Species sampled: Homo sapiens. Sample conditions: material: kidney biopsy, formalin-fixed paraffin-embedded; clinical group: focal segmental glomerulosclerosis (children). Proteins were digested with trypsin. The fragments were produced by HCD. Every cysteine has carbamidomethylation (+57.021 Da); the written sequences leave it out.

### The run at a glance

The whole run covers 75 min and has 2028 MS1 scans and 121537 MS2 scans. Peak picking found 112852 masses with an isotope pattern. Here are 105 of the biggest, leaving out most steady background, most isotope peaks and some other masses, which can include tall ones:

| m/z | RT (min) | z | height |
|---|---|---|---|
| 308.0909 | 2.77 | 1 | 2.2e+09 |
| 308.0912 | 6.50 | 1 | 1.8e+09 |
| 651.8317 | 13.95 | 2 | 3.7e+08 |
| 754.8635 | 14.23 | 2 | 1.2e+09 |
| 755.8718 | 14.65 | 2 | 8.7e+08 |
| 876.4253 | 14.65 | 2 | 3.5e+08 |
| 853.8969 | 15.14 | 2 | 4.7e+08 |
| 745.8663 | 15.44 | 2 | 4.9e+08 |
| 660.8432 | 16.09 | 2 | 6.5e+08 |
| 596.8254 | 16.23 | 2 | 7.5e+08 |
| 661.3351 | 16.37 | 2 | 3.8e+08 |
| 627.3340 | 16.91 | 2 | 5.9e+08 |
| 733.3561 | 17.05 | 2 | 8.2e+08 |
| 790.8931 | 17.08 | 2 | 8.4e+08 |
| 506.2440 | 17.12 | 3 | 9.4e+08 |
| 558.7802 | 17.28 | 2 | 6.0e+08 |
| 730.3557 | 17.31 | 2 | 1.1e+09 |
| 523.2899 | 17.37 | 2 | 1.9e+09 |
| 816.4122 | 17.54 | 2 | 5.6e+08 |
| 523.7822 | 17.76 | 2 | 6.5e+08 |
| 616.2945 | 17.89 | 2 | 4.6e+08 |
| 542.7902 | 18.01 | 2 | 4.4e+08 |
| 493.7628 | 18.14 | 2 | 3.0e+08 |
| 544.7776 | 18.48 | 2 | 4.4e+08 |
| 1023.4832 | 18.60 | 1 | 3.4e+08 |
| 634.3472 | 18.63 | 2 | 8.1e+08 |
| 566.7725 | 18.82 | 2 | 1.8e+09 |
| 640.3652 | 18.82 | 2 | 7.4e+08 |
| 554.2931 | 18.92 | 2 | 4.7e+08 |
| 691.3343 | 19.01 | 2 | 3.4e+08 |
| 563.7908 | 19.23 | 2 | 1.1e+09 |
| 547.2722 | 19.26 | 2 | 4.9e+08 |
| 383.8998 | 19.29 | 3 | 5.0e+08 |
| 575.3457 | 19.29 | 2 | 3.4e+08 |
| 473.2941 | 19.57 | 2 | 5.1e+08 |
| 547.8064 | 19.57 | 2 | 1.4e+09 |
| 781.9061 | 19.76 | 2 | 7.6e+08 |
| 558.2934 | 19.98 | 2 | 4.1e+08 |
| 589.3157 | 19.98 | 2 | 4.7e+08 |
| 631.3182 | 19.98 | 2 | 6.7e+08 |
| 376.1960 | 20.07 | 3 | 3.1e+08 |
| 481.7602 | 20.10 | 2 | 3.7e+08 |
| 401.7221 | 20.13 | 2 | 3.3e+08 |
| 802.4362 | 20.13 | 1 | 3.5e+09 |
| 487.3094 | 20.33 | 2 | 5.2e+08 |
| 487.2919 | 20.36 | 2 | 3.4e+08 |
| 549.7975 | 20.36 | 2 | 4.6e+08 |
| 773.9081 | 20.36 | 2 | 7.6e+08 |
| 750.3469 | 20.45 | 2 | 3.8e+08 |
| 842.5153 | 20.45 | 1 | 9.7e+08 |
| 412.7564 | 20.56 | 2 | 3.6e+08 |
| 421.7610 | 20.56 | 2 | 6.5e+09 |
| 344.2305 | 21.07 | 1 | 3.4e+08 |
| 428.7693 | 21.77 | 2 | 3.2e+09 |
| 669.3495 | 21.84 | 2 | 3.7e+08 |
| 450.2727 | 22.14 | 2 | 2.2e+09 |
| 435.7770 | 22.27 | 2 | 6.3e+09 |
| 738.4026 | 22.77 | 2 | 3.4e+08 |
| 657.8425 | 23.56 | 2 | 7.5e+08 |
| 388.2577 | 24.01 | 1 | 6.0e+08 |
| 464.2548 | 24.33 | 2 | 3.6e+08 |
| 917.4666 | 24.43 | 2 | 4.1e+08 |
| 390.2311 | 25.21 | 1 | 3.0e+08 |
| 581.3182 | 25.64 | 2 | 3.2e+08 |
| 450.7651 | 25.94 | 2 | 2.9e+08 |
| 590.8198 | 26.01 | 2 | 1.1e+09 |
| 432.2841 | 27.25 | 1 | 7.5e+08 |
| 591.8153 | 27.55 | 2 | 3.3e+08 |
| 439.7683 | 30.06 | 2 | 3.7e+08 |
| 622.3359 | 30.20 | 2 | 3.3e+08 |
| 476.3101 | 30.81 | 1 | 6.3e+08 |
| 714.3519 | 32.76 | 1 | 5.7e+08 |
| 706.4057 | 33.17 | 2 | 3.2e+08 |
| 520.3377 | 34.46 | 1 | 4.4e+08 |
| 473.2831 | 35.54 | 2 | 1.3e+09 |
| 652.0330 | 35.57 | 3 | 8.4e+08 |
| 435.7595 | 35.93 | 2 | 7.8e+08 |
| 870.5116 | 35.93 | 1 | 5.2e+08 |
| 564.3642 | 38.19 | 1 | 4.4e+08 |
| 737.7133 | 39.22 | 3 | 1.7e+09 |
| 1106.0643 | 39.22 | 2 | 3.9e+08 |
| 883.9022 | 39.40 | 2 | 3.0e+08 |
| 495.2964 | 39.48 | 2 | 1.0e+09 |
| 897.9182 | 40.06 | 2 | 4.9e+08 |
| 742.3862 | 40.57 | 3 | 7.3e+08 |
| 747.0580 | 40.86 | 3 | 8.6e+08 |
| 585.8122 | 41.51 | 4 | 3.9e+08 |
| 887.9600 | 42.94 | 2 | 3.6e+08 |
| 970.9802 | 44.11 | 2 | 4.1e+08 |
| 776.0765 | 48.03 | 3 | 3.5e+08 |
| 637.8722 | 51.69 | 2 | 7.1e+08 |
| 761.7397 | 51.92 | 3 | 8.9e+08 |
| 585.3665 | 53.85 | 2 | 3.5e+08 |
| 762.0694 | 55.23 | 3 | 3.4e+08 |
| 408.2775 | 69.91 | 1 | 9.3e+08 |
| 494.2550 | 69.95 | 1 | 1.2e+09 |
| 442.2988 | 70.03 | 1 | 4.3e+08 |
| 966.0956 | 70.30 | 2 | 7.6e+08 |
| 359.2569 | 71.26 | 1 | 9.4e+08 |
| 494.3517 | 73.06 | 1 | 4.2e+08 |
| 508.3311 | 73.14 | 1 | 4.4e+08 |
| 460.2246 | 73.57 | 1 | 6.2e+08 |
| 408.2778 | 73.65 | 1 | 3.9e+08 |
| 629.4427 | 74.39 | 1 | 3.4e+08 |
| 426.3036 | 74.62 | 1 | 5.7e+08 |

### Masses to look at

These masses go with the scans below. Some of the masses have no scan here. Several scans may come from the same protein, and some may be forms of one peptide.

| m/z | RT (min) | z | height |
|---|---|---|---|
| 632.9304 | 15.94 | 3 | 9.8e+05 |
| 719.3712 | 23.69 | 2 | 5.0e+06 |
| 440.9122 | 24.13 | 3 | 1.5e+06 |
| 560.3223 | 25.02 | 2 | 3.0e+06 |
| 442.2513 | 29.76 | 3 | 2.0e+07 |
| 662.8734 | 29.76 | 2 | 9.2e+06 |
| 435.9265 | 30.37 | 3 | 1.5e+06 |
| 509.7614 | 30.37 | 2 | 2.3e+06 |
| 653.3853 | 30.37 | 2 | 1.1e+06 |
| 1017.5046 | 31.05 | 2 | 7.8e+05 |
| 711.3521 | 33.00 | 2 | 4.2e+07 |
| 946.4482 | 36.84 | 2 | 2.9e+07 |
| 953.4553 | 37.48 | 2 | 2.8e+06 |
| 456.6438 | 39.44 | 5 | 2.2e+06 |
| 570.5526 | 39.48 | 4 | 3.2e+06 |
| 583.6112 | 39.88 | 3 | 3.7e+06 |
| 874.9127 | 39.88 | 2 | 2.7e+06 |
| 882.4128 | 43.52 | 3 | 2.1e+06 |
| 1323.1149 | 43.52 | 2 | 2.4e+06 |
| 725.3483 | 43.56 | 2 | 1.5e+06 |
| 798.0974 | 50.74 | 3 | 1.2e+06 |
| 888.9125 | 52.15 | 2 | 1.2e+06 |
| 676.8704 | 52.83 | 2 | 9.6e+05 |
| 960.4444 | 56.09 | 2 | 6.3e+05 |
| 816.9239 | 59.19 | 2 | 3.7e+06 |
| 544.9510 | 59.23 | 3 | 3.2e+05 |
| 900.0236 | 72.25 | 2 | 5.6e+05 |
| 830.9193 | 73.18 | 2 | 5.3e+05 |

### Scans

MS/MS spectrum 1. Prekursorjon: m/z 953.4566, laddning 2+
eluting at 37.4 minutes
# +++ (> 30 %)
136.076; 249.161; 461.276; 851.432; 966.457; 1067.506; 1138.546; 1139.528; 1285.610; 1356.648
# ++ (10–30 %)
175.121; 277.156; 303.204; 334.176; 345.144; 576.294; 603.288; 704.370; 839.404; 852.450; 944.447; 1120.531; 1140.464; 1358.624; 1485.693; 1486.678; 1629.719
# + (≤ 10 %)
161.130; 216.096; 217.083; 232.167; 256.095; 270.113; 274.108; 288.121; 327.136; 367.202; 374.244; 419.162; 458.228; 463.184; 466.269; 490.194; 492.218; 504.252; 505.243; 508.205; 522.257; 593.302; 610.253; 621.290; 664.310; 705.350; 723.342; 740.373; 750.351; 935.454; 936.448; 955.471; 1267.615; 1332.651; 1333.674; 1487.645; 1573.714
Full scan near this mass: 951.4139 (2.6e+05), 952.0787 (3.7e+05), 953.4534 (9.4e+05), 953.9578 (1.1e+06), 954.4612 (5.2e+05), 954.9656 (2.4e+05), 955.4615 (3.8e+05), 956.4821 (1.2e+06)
Assigned peaks: none made
Rank 1: none found

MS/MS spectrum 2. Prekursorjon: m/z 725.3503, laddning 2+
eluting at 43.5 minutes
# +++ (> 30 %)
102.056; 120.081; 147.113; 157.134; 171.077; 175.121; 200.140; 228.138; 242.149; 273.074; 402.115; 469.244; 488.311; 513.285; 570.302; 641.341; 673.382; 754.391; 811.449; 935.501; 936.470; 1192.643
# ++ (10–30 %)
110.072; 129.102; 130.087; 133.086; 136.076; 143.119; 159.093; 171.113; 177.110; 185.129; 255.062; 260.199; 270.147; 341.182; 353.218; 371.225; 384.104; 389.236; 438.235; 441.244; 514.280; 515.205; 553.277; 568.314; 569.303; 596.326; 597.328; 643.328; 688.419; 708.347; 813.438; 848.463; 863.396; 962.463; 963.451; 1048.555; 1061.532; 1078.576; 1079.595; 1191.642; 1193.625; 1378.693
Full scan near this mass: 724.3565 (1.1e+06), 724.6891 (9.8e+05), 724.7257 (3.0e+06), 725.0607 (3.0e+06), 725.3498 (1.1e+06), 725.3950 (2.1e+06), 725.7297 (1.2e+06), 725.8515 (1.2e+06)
Assigned peaks:
147.113	y1
260.199	y2
389.236	y3
488.311	y4
688.419	y6
848.463	y7
935.501	y8
1048.555	y9
273.074	b2
402.115	b3
515.205	b4
129.102	y1-H2O
130.087	y1-NH3
371.225	y3-H2O
255.062	b2-H2O
384.104	b3-H2O
102.056	imm. E
Rank 1: [+27.9949]-DEELSCTVVELK (0.70)

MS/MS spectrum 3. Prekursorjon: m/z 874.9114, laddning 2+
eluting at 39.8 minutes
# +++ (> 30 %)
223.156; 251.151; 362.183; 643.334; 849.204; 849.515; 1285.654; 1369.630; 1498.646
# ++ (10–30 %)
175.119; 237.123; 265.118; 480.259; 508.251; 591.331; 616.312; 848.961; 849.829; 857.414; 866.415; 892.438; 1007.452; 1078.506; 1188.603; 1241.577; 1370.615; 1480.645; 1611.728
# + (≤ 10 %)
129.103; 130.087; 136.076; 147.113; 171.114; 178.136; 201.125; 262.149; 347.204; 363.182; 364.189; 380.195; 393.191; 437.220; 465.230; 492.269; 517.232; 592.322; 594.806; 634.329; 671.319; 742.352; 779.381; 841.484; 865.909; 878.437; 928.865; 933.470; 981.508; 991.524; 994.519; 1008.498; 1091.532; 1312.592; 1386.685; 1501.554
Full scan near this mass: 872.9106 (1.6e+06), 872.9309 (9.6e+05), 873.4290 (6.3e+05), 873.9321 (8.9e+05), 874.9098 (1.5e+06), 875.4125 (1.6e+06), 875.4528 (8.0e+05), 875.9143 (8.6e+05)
Assigned peaks:
175.119	y1
262.149	y2
393.191	y3
492.269	y4
591.331	y5
892.438	y7
1007.452	y8
1078.506	y9
1241.577	y10
1312.592	y11
1369.630	y12
1498.646	y13
1611.728	y14
251.151	b2
380.195	b3
437.220	b4
508.251	b5
671.319	b6
742.352	b7
1480.645	y13-H2O
362.183	b3-H2O
223.156	a2
480.259	a5
865.909	parent-H2O^2+
136.076	imm. Y
866.415	parent-H2O^2+ isotope
Rank 1: HLEGAYADWDVVMSR (0.99)

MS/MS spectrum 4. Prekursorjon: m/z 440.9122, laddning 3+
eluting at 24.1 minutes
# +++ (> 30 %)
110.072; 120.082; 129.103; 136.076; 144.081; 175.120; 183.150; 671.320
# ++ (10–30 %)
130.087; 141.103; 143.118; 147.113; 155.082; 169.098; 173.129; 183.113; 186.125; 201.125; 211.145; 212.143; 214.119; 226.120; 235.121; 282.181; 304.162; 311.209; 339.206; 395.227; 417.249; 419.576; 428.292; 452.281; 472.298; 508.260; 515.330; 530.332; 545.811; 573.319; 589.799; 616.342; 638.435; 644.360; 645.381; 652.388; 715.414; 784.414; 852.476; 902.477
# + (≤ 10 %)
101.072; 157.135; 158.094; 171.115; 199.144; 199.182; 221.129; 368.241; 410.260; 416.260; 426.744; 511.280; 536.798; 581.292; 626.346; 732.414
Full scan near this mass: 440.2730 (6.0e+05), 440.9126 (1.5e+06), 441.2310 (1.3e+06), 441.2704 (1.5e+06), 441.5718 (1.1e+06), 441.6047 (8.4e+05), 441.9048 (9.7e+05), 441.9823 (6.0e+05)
Assigned peaks:
175.120	y1
304.162	y2
417.249	y3
530.332	y4
536.798	y9^2+
573.319	b5
644.360	b6
158.094	y1-NH3
626.346	b6-H2O
221.129	a2
419.576	parent-CH4SO^3+
120.082	imm. F
Rank 1: TFRPAAM[+15.9949]LIER (0.99)

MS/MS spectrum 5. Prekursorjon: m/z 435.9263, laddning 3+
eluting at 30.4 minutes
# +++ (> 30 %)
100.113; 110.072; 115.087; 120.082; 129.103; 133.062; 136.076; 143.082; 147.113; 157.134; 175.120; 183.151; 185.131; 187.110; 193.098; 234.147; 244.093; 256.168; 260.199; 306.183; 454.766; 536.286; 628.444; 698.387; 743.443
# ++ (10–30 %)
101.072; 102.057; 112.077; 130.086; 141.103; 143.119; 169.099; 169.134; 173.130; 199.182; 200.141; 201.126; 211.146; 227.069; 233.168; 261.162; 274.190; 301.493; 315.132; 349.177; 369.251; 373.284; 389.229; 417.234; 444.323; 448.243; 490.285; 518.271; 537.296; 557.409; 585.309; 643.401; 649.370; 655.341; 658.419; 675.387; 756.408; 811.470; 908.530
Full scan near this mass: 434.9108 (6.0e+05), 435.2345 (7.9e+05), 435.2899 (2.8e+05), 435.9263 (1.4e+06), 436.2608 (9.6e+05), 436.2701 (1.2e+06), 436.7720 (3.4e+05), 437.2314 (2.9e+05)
Assigned peaks:
147.113	y1
234.147	y2
349.177	y3
448.243	y4
585.309	y5
698.387	y6
811.470	y7
908.530	y8
454.766	y8^2+
490.285	y9^2+
143.082	b2
256.168	b3
129.103	y1-H2O
130.086	y1-NH3
115.087	a2
675.387	int PILHVN[+0.9840]
110.072	imm. H
Rank 1: AAIAAPILHVN[+0.9840]SK (0.99)

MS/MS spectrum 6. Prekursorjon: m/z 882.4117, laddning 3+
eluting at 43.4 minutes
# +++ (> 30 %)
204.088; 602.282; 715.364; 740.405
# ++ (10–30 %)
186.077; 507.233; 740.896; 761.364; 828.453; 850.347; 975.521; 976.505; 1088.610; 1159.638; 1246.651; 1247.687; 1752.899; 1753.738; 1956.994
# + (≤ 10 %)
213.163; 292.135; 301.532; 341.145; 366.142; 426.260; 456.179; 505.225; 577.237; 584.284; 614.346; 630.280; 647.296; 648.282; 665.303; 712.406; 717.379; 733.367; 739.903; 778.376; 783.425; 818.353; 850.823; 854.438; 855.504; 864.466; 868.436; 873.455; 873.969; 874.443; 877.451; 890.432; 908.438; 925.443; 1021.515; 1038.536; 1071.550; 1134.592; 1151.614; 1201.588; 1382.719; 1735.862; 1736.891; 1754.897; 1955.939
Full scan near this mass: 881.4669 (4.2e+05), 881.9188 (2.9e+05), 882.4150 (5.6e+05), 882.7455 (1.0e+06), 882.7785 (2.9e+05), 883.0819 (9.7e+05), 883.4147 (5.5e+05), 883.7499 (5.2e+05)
Assigned peaks:
505.225	y4
602.282	y5
715.364	y6
828.453	y7
975.521	y8
1088.610	y9
1159.638	y10
1246.651	y11
778.376	b8
925.443	b9
1038.536	b10
1151.614	b11
1021.515	b10-NH3
1134.592	b11-NH3
186.077	HexNAc-H2O oxonium
204.088	HexNAc oxonium
366.142	HexHexNAc oxonium
1752.899	Y0
1955.939	Y1
341.145	int PDQ
Rank 1: YTGNASALFILPDQDK, glycosylated (about 892 Da of glycan, composition uncertain) (0.90)

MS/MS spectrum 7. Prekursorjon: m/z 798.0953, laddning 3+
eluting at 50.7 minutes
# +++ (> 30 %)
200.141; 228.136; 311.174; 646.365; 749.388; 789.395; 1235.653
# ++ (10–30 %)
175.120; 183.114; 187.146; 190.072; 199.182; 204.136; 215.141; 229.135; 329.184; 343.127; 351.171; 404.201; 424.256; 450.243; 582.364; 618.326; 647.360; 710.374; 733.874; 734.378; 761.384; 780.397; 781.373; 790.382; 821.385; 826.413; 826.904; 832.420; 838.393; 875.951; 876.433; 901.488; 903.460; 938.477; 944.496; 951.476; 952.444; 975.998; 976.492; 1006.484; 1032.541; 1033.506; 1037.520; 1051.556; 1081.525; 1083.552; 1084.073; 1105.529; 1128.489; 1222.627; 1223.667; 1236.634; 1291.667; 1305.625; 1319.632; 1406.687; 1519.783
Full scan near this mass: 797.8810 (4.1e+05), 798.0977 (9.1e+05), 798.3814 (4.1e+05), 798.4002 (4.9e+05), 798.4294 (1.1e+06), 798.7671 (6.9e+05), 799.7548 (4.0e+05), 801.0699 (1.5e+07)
Assigned peaks:
204.136	y2
351.171	y3
450.243	y4
646.365	y6
761.384	y7
832.420	y8
903.460	y9
733.874	y14^2+
826.413	y16^2+
875.951	y17^2+
975.998	y19^2+
1032.541	y20^2+
228.136	b2
329.184	b3
582.364	y6-CH4SO
311.174	b3-H2O
424.256	b4-H2O
200.141	a2
734.378	y14^2+ isotope
976.492	y19^2+ isotope
Rank 1: NITLSLVANPSHLEAADPVVM[+15.9949]GK (0.99)

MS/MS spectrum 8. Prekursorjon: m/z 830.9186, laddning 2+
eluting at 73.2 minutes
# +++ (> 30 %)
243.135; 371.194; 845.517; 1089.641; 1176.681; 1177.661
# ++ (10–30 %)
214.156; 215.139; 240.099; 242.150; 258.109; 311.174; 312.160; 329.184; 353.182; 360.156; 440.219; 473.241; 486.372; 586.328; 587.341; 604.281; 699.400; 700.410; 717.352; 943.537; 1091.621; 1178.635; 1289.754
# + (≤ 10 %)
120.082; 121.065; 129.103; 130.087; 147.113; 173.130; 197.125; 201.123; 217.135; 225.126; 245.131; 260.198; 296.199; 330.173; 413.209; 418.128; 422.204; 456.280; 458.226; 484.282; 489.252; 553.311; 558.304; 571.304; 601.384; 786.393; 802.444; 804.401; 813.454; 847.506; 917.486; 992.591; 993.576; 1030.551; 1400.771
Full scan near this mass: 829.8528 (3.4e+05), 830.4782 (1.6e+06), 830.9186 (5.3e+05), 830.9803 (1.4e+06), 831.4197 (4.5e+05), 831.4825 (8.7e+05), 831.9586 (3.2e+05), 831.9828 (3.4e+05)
Assigned peaks:
147.113	y1
260.198	y2
587.341	y5
418.128	b3
129.103	y1-H2O
130.087	y1-NH3
Rank 1: [+27.9949]-MEEVEAMLLPETLK (0.30)

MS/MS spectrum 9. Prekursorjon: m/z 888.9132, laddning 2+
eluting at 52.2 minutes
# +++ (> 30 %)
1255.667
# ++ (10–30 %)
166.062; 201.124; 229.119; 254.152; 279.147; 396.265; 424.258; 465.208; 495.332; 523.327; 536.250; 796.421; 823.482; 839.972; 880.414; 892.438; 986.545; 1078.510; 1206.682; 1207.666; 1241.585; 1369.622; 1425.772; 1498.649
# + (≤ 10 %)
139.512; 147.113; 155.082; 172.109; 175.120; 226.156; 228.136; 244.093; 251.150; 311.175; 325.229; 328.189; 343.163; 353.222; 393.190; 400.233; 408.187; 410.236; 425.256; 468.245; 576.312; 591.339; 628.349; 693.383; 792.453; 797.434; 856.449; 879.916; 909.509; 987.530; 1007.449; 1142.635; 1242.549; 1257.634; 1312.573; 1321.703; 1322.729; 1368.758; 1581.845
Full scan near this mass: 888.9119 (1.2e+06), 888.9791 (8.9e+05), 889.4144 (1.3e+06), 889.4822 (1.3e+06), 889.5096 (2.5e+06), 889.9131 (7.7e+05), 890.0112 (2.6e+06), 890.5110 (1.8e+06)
Relative to scan 3, the neutral mass is about 28.00 Da heavier. The peaks in common include that scan's y5, y7, y8, y9, y10, y11, y12 and y13. Moved by the same mass: scan 3's b2 to 279.147, b5 to 536.250.
Assigned peaks:
175.120	y1
393.190	y3
591.339	y5
892.438	y7
1007.449	y8
1078.510	y9
1241.585	y10
1312.573	y11
1369.622	y12
1498.649	y13
166.062	b1
279.147	b2
408.187	b3
465.208	b4
536.250	b5
251.150	a2
879.916	parent-H2O^2+
880.414	parent-H2O^2+ isotope
Rank 1: [+27.9949]-HLEGAYADWDVVMSR (0.90)

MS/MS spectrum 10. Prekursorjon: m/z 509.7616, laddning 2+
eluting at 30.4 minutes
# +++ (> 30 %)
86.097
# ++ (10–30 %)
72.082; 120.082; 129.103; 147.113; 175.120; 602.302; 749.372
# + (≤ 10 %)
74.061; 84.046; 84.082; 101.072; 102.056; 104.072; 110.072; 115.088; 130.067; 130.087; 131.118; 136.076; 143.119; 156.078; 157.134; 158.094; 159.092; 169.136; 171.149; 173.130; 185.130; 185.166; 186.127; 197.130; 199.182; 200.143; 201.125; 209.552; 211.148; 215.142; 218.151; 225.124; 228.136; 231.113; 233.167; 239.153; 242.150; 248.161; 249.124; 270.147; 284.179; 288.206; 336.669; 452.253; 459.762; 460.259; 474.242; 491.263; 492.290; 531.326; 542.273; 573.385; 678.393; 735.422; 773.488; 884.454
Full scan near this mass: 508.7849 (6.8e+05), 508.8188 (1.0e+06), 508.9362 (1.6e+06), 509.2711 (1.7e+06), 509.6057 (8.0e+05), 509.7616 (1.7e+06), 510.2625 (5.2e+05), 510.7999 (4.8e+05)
Assigned peaks:
175.120	y1
602.302	y6
749.372	y7
270.147	b3
474.242	b5
158.094	y1-NH3
242.150	a3
157.134	int AL-CO
185.130	int AL
86.097	imm. L/I
120.082	imm. F
Rank 1: [+27.9949]-GALFGANANR (0.35)

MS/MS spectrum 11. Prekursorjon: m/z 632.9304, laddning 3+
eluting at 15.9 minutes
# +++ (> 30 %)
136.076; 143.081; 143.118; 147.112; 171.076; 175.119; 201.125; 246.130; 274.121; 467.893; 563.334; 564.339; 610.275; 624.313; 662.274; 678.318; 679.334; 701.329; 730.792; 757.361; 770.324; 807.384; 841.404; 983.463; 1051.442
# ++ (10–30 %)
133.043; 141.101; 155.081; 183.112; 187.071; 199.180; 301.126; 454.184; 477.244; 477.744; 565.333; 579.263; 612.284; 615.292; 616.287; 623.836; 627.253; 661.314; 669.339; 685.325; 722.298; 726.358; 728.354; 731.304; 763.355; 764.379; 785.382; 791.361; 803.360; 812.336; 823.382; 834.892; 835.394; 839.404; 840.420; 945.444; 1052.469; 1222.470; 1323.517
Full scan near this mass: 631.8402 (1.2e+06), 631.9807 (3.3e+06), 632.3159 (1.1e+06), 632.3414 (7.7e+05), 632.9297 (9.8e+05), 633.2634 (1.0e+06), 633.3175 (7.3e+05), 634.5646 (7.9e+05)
Assigned peaks:
175.119	y1
610.275	y4
454.184	y6^2+
1222.470	y9
1323.517	y10
730.792	y11^2+
274.121	b2
133.043	a1
246.130	a2
627.253	parent-NH3^3+
136.076	imm. Y
Rank 1: CLYHTEGEHCQFCR (0.99)

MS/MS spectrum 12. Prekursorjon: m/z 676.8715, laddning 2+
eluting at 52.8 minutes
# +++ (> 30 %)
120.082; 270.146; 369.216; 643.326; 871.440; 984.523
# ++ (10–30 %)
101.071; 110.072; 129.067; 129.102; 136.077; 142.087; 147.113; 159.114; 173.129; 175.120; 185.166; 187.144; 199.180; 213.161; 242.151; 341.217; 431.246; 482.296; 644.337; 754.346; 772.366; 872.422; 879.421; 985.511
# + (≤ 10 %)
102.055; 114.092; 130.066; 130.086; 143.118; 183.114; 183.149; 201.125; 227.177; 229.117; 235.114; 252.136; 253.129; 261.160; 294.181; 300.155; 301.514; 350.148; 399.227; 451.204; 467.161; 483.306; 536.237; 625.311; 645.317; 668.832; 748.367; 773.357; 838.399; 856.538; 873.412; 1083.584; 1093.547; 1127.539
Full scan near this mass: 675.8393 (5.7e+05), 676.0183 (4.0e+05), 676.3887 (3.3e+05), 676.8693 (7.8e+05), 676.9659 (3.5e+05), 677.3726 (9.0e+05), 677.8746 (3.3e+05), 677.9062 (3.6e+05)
Assigned peaks:
147.113	y1
294.181	y2
431.246	y3
643.326	y5
772.366	y6
871.440	y7
984.523	y8
1083.584	y9
142.087	b1
270.146	b2
369.216	b3
482.296	b4
129.102	y1-H2O
130.086	y1-NH3
625.311	y5-H2O
754.346	y6-H2O
252.136	b2-H2O
114.092	a1
242.151	a2
341.217	a3
185.166	int VL-CO
213.161	int VL
350.148	int PDH
101.071	imm. Q
102.055	imm. E
110.072	imm. H
120.082	imm. F
Rank 1: [+27.9949]-IQVLVEPDHFK (0.90)

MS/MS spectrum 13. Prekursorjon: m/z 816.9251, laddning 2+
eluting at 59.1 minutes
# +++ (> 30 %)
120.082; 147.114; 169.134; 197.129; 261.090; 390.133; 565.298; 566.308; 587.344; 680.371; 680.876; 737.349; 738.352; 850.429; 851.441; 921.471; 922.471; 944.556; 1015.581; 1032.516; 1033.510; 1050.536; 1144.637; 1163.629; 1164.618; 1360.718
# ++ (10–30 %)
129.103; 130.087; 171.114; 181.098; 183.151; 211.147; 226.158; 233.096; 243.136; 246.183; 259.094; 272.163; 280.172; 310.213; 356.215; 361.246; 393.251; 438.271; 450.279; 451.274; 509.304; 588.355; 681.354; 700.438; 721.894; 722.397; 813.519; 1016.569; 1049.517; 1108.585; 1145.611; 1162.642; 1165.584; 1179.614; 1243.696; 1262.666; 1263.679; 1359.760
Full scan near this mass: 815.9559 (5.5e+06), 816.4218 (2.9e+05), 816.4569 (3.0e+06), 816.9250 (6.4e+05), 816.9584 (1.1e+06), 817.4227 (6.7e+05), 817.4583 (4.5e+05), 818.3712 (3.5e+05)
Assigned peaks:
147.114	y1
361.246	y3
587.344	y5
700.438	y6
813.519	y7
944.556	y8
1015.581	y9
1144.637	y10
1243.696	y11
261.090	b2
390.133	b3
129.103	y1-H2O
130.087	y1-NH3
233.096	a2
Rank 1: MEEVEAMLLPETLK (0.99)
Further peaks fit a co-eluting peptide: LGTPVLQALGDGDFVK (2+), giving b2 171.114, y2 246.183, b3 272.163, y3 393.251, y5 565.298, y7 737.349, y8 850.429, y9 921.471

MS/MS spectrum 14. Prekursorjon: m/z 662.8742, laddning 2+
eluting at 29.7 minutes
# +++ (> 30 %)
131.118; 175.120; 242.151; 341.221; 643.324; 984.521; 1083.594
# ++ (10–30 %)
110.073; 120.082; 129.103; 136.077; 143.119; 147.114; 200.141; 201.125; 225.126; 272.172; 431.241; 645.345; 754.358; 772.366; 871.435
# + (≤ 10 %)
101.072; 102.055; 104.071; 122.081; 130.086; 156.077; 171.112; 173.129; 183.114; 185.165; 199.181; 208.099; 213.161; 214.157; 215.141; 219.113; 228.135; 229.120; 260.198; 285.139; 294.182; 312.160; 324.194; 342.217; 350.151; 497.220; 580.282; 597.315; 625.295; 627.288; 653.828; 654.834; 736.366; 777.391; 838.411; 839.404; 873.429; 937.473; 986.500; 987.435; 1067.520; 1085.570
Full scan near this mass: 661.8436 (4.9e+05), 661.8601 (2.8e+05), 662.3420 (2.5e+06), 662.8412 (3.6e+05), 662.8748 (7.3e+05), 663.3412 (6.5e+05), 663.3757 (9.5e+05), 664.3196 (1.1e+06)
Relative to scan 12, the neutral mass is about 27.99 Da lighter. The peaks in common include scan 12's y1, y2, y3, y5, y6, y7, y8 and y9. Moved by the same mass: scan 12's b2 to 242.151, b3 to 341.221.
Assigned peaks:
147.114	y1
294.182	y2
431.241	y3
643.324	y5
772.366	y6
871.435	y7
984.521	y8
1083.594	y9
242.151	b2
341.221	b3
129.103	y1-H2O
130.086	y1-NH3
754.358	y6-H2O
225.126	b2-NH3
324.194	b3-NH3
214.157	a2
185.165	int VL-CO
200.141	int QV-CO
201.125	int VE-CO
213.161	int VL
228.135	int QV
229.120	int VE
285.139	int HF
350.151	int PDH
497.220	int PDHF
101.072	imm. Q
102.055	imm. E
110.073	imm. H
120.082	imm. F
Rank 1: IQVLVEPDHFK (0.99)

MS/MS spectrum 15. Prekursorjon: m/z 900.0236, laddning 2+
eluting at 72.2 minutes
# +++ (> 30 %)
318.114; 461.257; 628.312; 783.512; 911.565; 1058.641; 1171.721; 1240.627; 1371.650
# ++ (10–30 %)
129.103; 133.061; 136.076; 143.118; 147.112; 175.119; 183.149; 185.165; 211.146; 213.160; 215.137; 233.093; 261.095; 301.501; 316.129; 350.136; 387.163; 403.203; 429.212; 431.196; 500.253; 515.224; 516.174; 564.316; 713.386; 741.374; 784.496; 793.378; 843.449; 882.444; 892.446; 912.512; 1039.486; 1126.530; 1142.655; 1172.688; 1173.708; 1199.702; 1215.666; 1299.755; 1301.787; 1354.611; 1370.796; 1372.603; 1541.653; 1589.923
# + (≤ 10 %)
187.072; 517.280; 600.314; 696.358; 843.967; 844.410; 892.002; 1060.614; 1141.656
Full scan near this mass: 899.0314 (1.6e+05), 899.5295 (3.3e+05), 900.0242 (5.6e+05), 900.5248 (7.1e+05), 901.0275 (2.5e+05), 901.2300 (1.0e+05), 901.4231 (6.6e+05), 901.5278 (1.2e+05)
Assigned peaks:
175.119	y1
783.512	y7
911.565	y8
1058.641	y9
1171.721	y10
1299.755	y11
1370.796	y12
211.146	b2
429.212	b3
500.253	b4
628.312	b5
183.149	a2
600.314	a5
515.224	int PW[+31.9898]AQ
517.280	int QLFQ
Rank 1: LPW[+31.9898]AQLFQPTIALLR (0.90)

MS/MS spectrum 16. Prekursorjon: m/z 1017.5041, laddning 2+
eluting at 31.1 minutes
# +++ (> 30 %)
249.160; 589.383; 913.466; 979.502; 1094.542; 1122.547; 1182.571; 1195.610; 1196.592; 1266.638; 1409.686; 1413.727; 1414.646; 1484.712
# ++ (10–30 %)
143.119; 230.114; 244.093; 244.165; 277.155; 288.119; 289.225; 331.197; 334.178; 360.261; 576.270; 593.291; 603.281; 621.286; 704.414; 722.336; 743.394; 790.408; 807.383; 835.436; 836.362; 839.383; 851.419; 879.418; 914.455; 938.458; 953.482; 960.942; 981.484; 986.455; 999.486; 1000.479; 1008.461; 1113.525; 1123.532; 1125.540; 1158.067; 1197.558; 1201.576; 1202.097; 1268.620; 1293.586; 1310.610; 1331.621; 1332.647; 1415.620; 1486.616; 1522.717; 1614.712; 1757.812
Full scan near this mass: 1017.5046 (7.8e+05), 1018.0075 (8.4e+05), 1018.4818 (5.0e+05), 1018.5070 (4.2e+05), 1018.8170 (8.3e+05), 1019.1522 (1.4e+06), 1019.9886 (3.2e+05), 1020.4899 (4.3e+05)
Assigned peaks:
289.225	y2
360.261	y3
979.502	y9
1094.542	y10
1195.610	y11
1266.638	y12
1413.727	y13
1484.712	y14
807.383	y15^2+
1757.812	y17
879.418	y17^2+
960.942	y18^2+
277.155	b2
334.178	b3
621.286	b6
839.383	b8
603.281	b6-H2O
249.160	a2
593.291	a6
230.114	int SAA
288.119	int SEA
Rank 1: LYGSEAFATDFQDSAAAK[+14.0157]K (0.55); or LYGSEAFATDFQDSAAAKK[+14.0157] (0.30)
Positional isomers that this scan does not fully resolve.

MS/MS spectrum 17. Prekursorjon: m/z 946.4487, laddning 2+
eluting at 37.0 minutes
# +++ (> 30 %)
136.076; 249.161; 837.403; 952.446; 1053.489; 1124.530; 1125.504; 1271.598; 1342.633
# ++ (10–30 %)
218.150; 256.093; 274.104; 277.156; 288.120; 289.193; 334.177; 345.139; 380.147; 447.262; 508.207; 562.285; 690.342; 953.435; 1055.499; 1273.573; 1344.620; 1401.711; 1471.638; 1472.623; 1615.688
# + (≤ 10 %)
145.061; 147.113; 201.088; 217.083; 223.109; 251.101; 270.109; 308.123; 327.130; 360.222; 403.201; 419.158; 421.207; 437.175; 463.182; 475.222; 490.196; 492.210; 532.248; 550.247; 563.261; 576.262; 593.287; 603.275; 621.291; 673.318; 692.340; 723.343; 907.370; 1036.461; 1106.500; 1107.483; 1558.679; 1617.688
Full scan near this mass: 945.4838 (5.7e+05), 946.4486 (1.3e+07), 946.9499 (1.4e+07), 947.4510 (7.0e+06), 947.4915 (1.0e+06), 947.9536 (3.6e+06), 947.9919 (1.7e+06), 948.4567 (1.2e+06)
Assigned peaks:
147.113	y1
218.150	y2
360.222	y4
447.262	y5
562.285	y6
690.342	y7
837.403	y8
952.446	y9
1053.489	y10
1124.530	y11
1271.598	y12
1342.633	y13
1558.679	y15
277.156	b2
334.177	b3
421.207	b4
550.247	b5
621.291	b6
673.318	y7-NH3
1036.461	y10-NH3
1106.500	y11-H2O
1107.483	y11-NH3
403.201	b4-H2O
532.248	b5-H2O
603.275	b6-H2O
249.161	a2
145.061	int GS
201.088	int EA
217.083	int SE
256.093	int GSE-H2O
270.109	int SEA-H2O
274.104	int GSE
288.120	int SEA
308.123	int YGS
345.139	int GSEA
492.210	int TDFQ
136.076	imm. Y
Rank 1: LYGSEAFATDFQDSAAAK (0.99)

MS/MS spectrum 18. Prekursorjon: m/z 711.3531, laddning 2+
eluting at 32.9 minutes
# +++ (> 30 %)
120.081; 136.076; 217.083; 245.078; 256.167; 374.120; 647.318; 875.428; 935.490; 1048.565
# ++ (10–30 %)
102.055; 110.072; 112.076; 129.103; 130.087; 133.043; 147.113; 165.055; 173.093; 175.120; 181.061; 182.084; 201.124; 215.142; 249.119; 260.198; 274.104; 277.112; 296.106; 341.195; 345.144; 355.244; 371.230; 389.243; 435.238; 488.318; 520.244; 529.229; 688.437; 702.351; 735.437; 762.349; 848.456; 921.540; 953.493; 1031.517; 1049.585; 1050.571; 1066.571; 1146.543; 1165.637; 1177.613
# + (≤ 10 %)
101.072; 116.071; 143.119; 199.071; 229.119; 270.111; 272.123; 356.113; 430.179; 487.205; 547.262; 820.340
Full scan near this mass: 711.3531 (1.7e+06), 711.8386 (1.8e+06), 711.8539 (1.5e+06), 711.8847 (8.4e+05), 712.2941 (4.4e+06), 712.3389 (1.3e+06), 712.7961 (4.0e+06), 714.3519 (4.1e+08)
Assigned peaks:
147.113	y1
260.198	y2
389.243	y3
848.456	y7
935.490	y8
1048.565	y9
1177.613	y10
245.078	b2
374.120	b3
487.205	b4
129.103	y1-H2O
130.087	y1-NH3
371.230	y3-H2O
356.113	b3-H2O
217.083	a2
102.055	imm. E
133.043	imm. C(cam)
Rank 1: DEELSCTVVELK (0.99)
Further peaks fit a co-eluting peptide: FEDGVLDPDYPR (2+), giving y1 175.120, y3 435.238, y5 647.318, y6 762.349, y7 875.428, y9 1031.517, y10 1146.543

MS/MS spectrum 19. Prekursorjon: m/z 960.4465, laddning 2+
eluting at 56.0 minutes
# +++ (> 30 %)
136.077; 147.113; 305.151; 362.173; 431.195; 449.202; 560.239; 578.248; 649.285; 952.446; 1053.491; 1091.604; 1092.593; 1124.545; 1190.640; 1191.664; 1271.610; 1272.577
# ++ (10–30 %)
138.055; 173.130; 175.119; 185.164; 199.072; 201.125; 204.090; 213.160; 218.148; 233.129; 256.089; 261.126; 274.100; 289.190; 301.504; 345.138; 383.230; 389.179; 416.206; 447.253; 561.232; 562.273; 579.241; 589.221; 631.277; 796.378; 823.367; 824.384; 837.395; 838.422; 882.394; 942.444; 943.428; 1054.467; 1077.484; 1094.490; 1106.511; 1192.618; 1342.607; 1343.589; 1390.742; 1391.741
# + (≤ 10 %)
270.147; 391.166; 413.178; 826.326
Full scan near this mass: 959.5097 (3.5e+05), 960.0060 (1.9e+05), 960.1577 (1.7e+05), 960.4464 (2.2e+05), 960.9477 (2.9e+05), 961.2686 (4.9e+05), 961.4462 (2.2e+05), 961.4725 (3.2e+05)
Relative to scan 17, this peptide measures about 28.00 Da heavier. Recurring here: scan 17's y2, y5, y6, y8, y9, y10, y12 and y13. Moved by the same mass: that scan's b2 to 305.151, b3 to 362.173, b4 to 449.202, b5 to 578.248, b6 to 649.285.
Assigned peaks:
147.113	y1
218.148	y2
289.190	y3
447.253	y5
562.273	y6
837.395	y8
952.446	y9
1053.491	y10
1271.610	y12
1342.607	y13
305.151	b2
362.173	b3
449.202	b4
578.248	b5
649.285	b6
201.125	y2-NH3
1106.511	y11-H2O
431.195	b4-H2O
560.239	b5-H2O
631.277	b6-H2O
136.077	imm. Y
Rank 1: [+27.9949]-LYGSEAFATDFQDSAAAK (0.90)

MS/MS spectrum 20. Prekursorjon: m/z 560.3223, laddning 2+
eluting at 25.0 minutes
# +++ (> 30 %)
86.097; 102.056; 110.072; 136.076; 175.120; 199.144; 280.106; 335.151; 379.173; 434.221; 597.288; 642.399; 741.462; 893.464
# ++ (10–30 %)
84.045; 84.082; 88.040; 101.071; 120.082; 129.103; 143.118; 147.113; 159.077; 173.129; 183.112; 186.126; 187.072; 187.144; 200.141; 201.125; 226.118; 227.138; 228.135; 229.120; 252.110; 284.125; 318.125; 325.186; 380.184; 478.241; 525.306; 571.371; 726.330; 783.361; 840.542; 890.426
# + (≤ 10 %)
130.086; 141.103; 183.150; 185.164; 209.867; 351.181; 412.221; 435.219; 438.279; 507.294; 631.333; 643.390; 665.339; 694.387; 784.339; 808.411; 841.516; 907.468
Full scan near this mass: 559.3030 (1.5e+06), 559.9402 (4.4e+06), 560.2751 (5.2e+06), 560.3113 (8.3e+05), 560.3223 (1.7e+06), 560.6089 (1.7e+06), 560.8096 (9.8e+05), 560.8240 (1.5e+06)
Assigned peaks:
175.120	y1
642.399	y6
741.462	y7
840.542	y8
280.106	b3
379.173	b4
478.241	b5
252.110	a3
351.181	a4
86.097	imm. L/I
110.072	imm. H
Rank 1: [+27.9949]-GGHVVAPVLSR (0.35)

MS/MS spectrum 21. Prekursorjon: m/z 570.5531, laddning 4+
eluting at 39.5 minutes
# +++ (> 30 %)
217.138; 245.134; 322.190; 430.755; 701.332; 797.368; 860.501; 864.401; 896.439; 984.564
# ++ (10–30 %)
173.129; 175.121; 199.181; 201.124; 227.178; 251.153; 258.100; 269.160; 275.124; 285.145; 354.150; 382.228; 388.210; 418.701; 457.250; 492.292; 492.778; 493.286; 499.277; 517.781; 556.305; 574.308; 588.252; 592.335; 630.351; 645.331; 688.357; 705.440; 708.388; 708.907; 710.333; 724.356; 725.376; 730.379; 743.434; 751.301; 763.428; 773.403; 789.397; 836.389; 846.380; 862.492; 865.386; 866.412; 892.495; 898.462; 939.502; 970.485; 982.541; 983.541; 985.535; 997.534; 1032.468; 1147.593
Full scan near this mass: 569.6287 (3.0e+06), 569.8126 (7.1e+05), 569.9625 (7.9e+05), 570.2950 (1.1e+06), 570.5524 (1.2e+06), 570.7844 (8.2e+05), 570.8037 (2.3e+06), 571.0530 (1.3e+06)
Assigned peaks:
269.160	y2
382.228	y7^2+
860.501	y8
430.755	y8^2+
499.277	y9^2+
708.388	y13^2+
201.124	b2
701.332	b6
864.401	b7
1032.468	b9
710.333	b12^2+
251.153	y2-H2O
492.292	y4-H2O
493.286	y4-NH3
592.335	y5-NH3
846.380	b7-H2O
173.129	a2
322.190	int ALH
388.210	int LHH
556.305	int PALHH
Rank 1: LSFHTDYPALHHPPGVQLLH (0.90)

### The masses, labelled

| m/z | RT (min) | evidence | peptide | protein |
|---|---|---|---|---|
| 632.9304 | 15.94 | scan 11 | CLYHTEGEHCQFCR | LAMB1 |
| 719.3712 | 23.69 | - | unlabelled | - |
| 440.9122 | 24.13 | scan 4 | TFRPAAM[+15.9949]LIER | LAMB1 |
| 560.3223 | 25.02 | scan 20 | [+27.9949]-GGHVVAPVLSR (only a guess) | GGT5, if the peptide is right |
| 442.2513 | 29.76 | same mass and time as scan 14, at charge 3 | IQVLVEPDHFK | LGALS3 |
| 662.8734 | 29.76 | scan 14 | IQVLVEPDHFK | LGALS3 |
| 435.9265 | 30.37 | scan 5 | AAIAAPILHVN[+0.9840]SK | GGT5 |
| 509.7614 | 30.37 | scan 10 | [+27.9949]-GALFGANANR (only a guess) | ATP6V1E1, if the peptide is right |
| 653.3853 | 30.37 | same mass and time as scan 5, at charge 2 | AAIAAPILHVN[+0.9840]SK | GGT5 |
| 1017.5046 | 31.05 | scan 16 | LYGSEAFATDFQDSAAAK[+14.0157]K (site uncertain) | SERPINA3 |
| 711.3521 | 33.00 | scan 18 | DEELSCTVVELK | SERPINA3 |
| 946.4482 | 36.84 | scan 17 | LYGSEAFATDFQDSAAAK | SERPINA3 |
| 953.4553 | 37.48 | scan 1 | unlabelled | - |
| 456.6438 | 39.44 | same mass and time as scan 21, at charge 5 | LSFHTDYPALHHPPGVQLLH | BBOX1 |
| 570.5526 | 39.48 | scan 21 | LSFHTDYPALHHPPGVQLLH | BBOX1 |
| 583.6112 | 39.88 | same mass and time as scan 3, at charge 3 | HLEGAYADWDVVMSR | BBOX1 |
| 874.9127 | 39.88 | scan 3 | HLEGAYADWDVVMSR | BBOX1 |
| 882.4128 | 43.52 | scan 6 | YTGNASALFILPDQDK with an N-glycan of about 892 Da, composition not settled | SERPINA3 |
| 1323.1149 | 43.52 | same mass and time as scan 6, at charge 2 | YTGNASALFILPDQDK with an N-glycan of about 892 Da, composition not settled | SERPINA3 |
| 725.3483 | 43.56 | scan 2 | [+27.9949]-DEELSCTVVELK (uncertain) | SERPINA3, if the peptide is right |
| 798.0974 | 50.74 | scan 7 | NITLSLVANPSHLEAADPVVM[+15.9949]GK | OGDH |
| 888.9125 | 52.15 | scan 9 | [+27.9949]-HLEGAYADWDVVMSR | BBOX1 |
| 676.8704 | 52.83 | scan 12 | [+27.9949]-IQVLVEPDHFK | LGALS3 |
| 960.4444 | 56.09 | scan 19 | [+27.9949]-LYGSEAFATDFQDSAAAK | SERPINA3 |
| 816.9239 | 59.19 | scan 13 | MEEVEAMLLPETLK | SERPINA3 |
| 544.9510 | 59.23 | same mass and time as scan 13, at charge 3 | MEEVEAMLLPETLK | SERPINA3 |
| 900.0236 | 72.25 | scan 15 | LPW[+31.9898]AQLFQPTIALLR | GGT5 |
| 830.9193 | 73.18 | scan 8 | [+27.9949]-MEEVEAMLLPETLK (only a guess) | SERPINA3, if the peptide is right |

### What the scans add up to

- Scans 3, 9 and 21: 2 peptides of Gamma-butyrobetaine dioxygenase (BBOX1, O75936). These scans cover residues 199-218 and 361-375 of its 387 residues.
- Scans 4 and 11: 2 peptides of Laminin subunit beta-1 (LAMB1, P07942). These scans cover residues 142-152 and 1000-1013 of its 1786 residues.
- Scans 5 and 15: 2 peptides of Glutathione hydrolase 5 proenzyme (GGT5, P36269). These scans cover residues 157-171 and 515-527 of its 586 residues. Scan 20 may belong here too.
- Scans 6, 13, 16, 17, 18 and 19: 5 peptides of Alpha-1-antichymotrypsin (SERPINA3, P01011). These scans cover residues 160-178 and 256-297 of its 423 residues. Scans 2 and 8 may belong here too.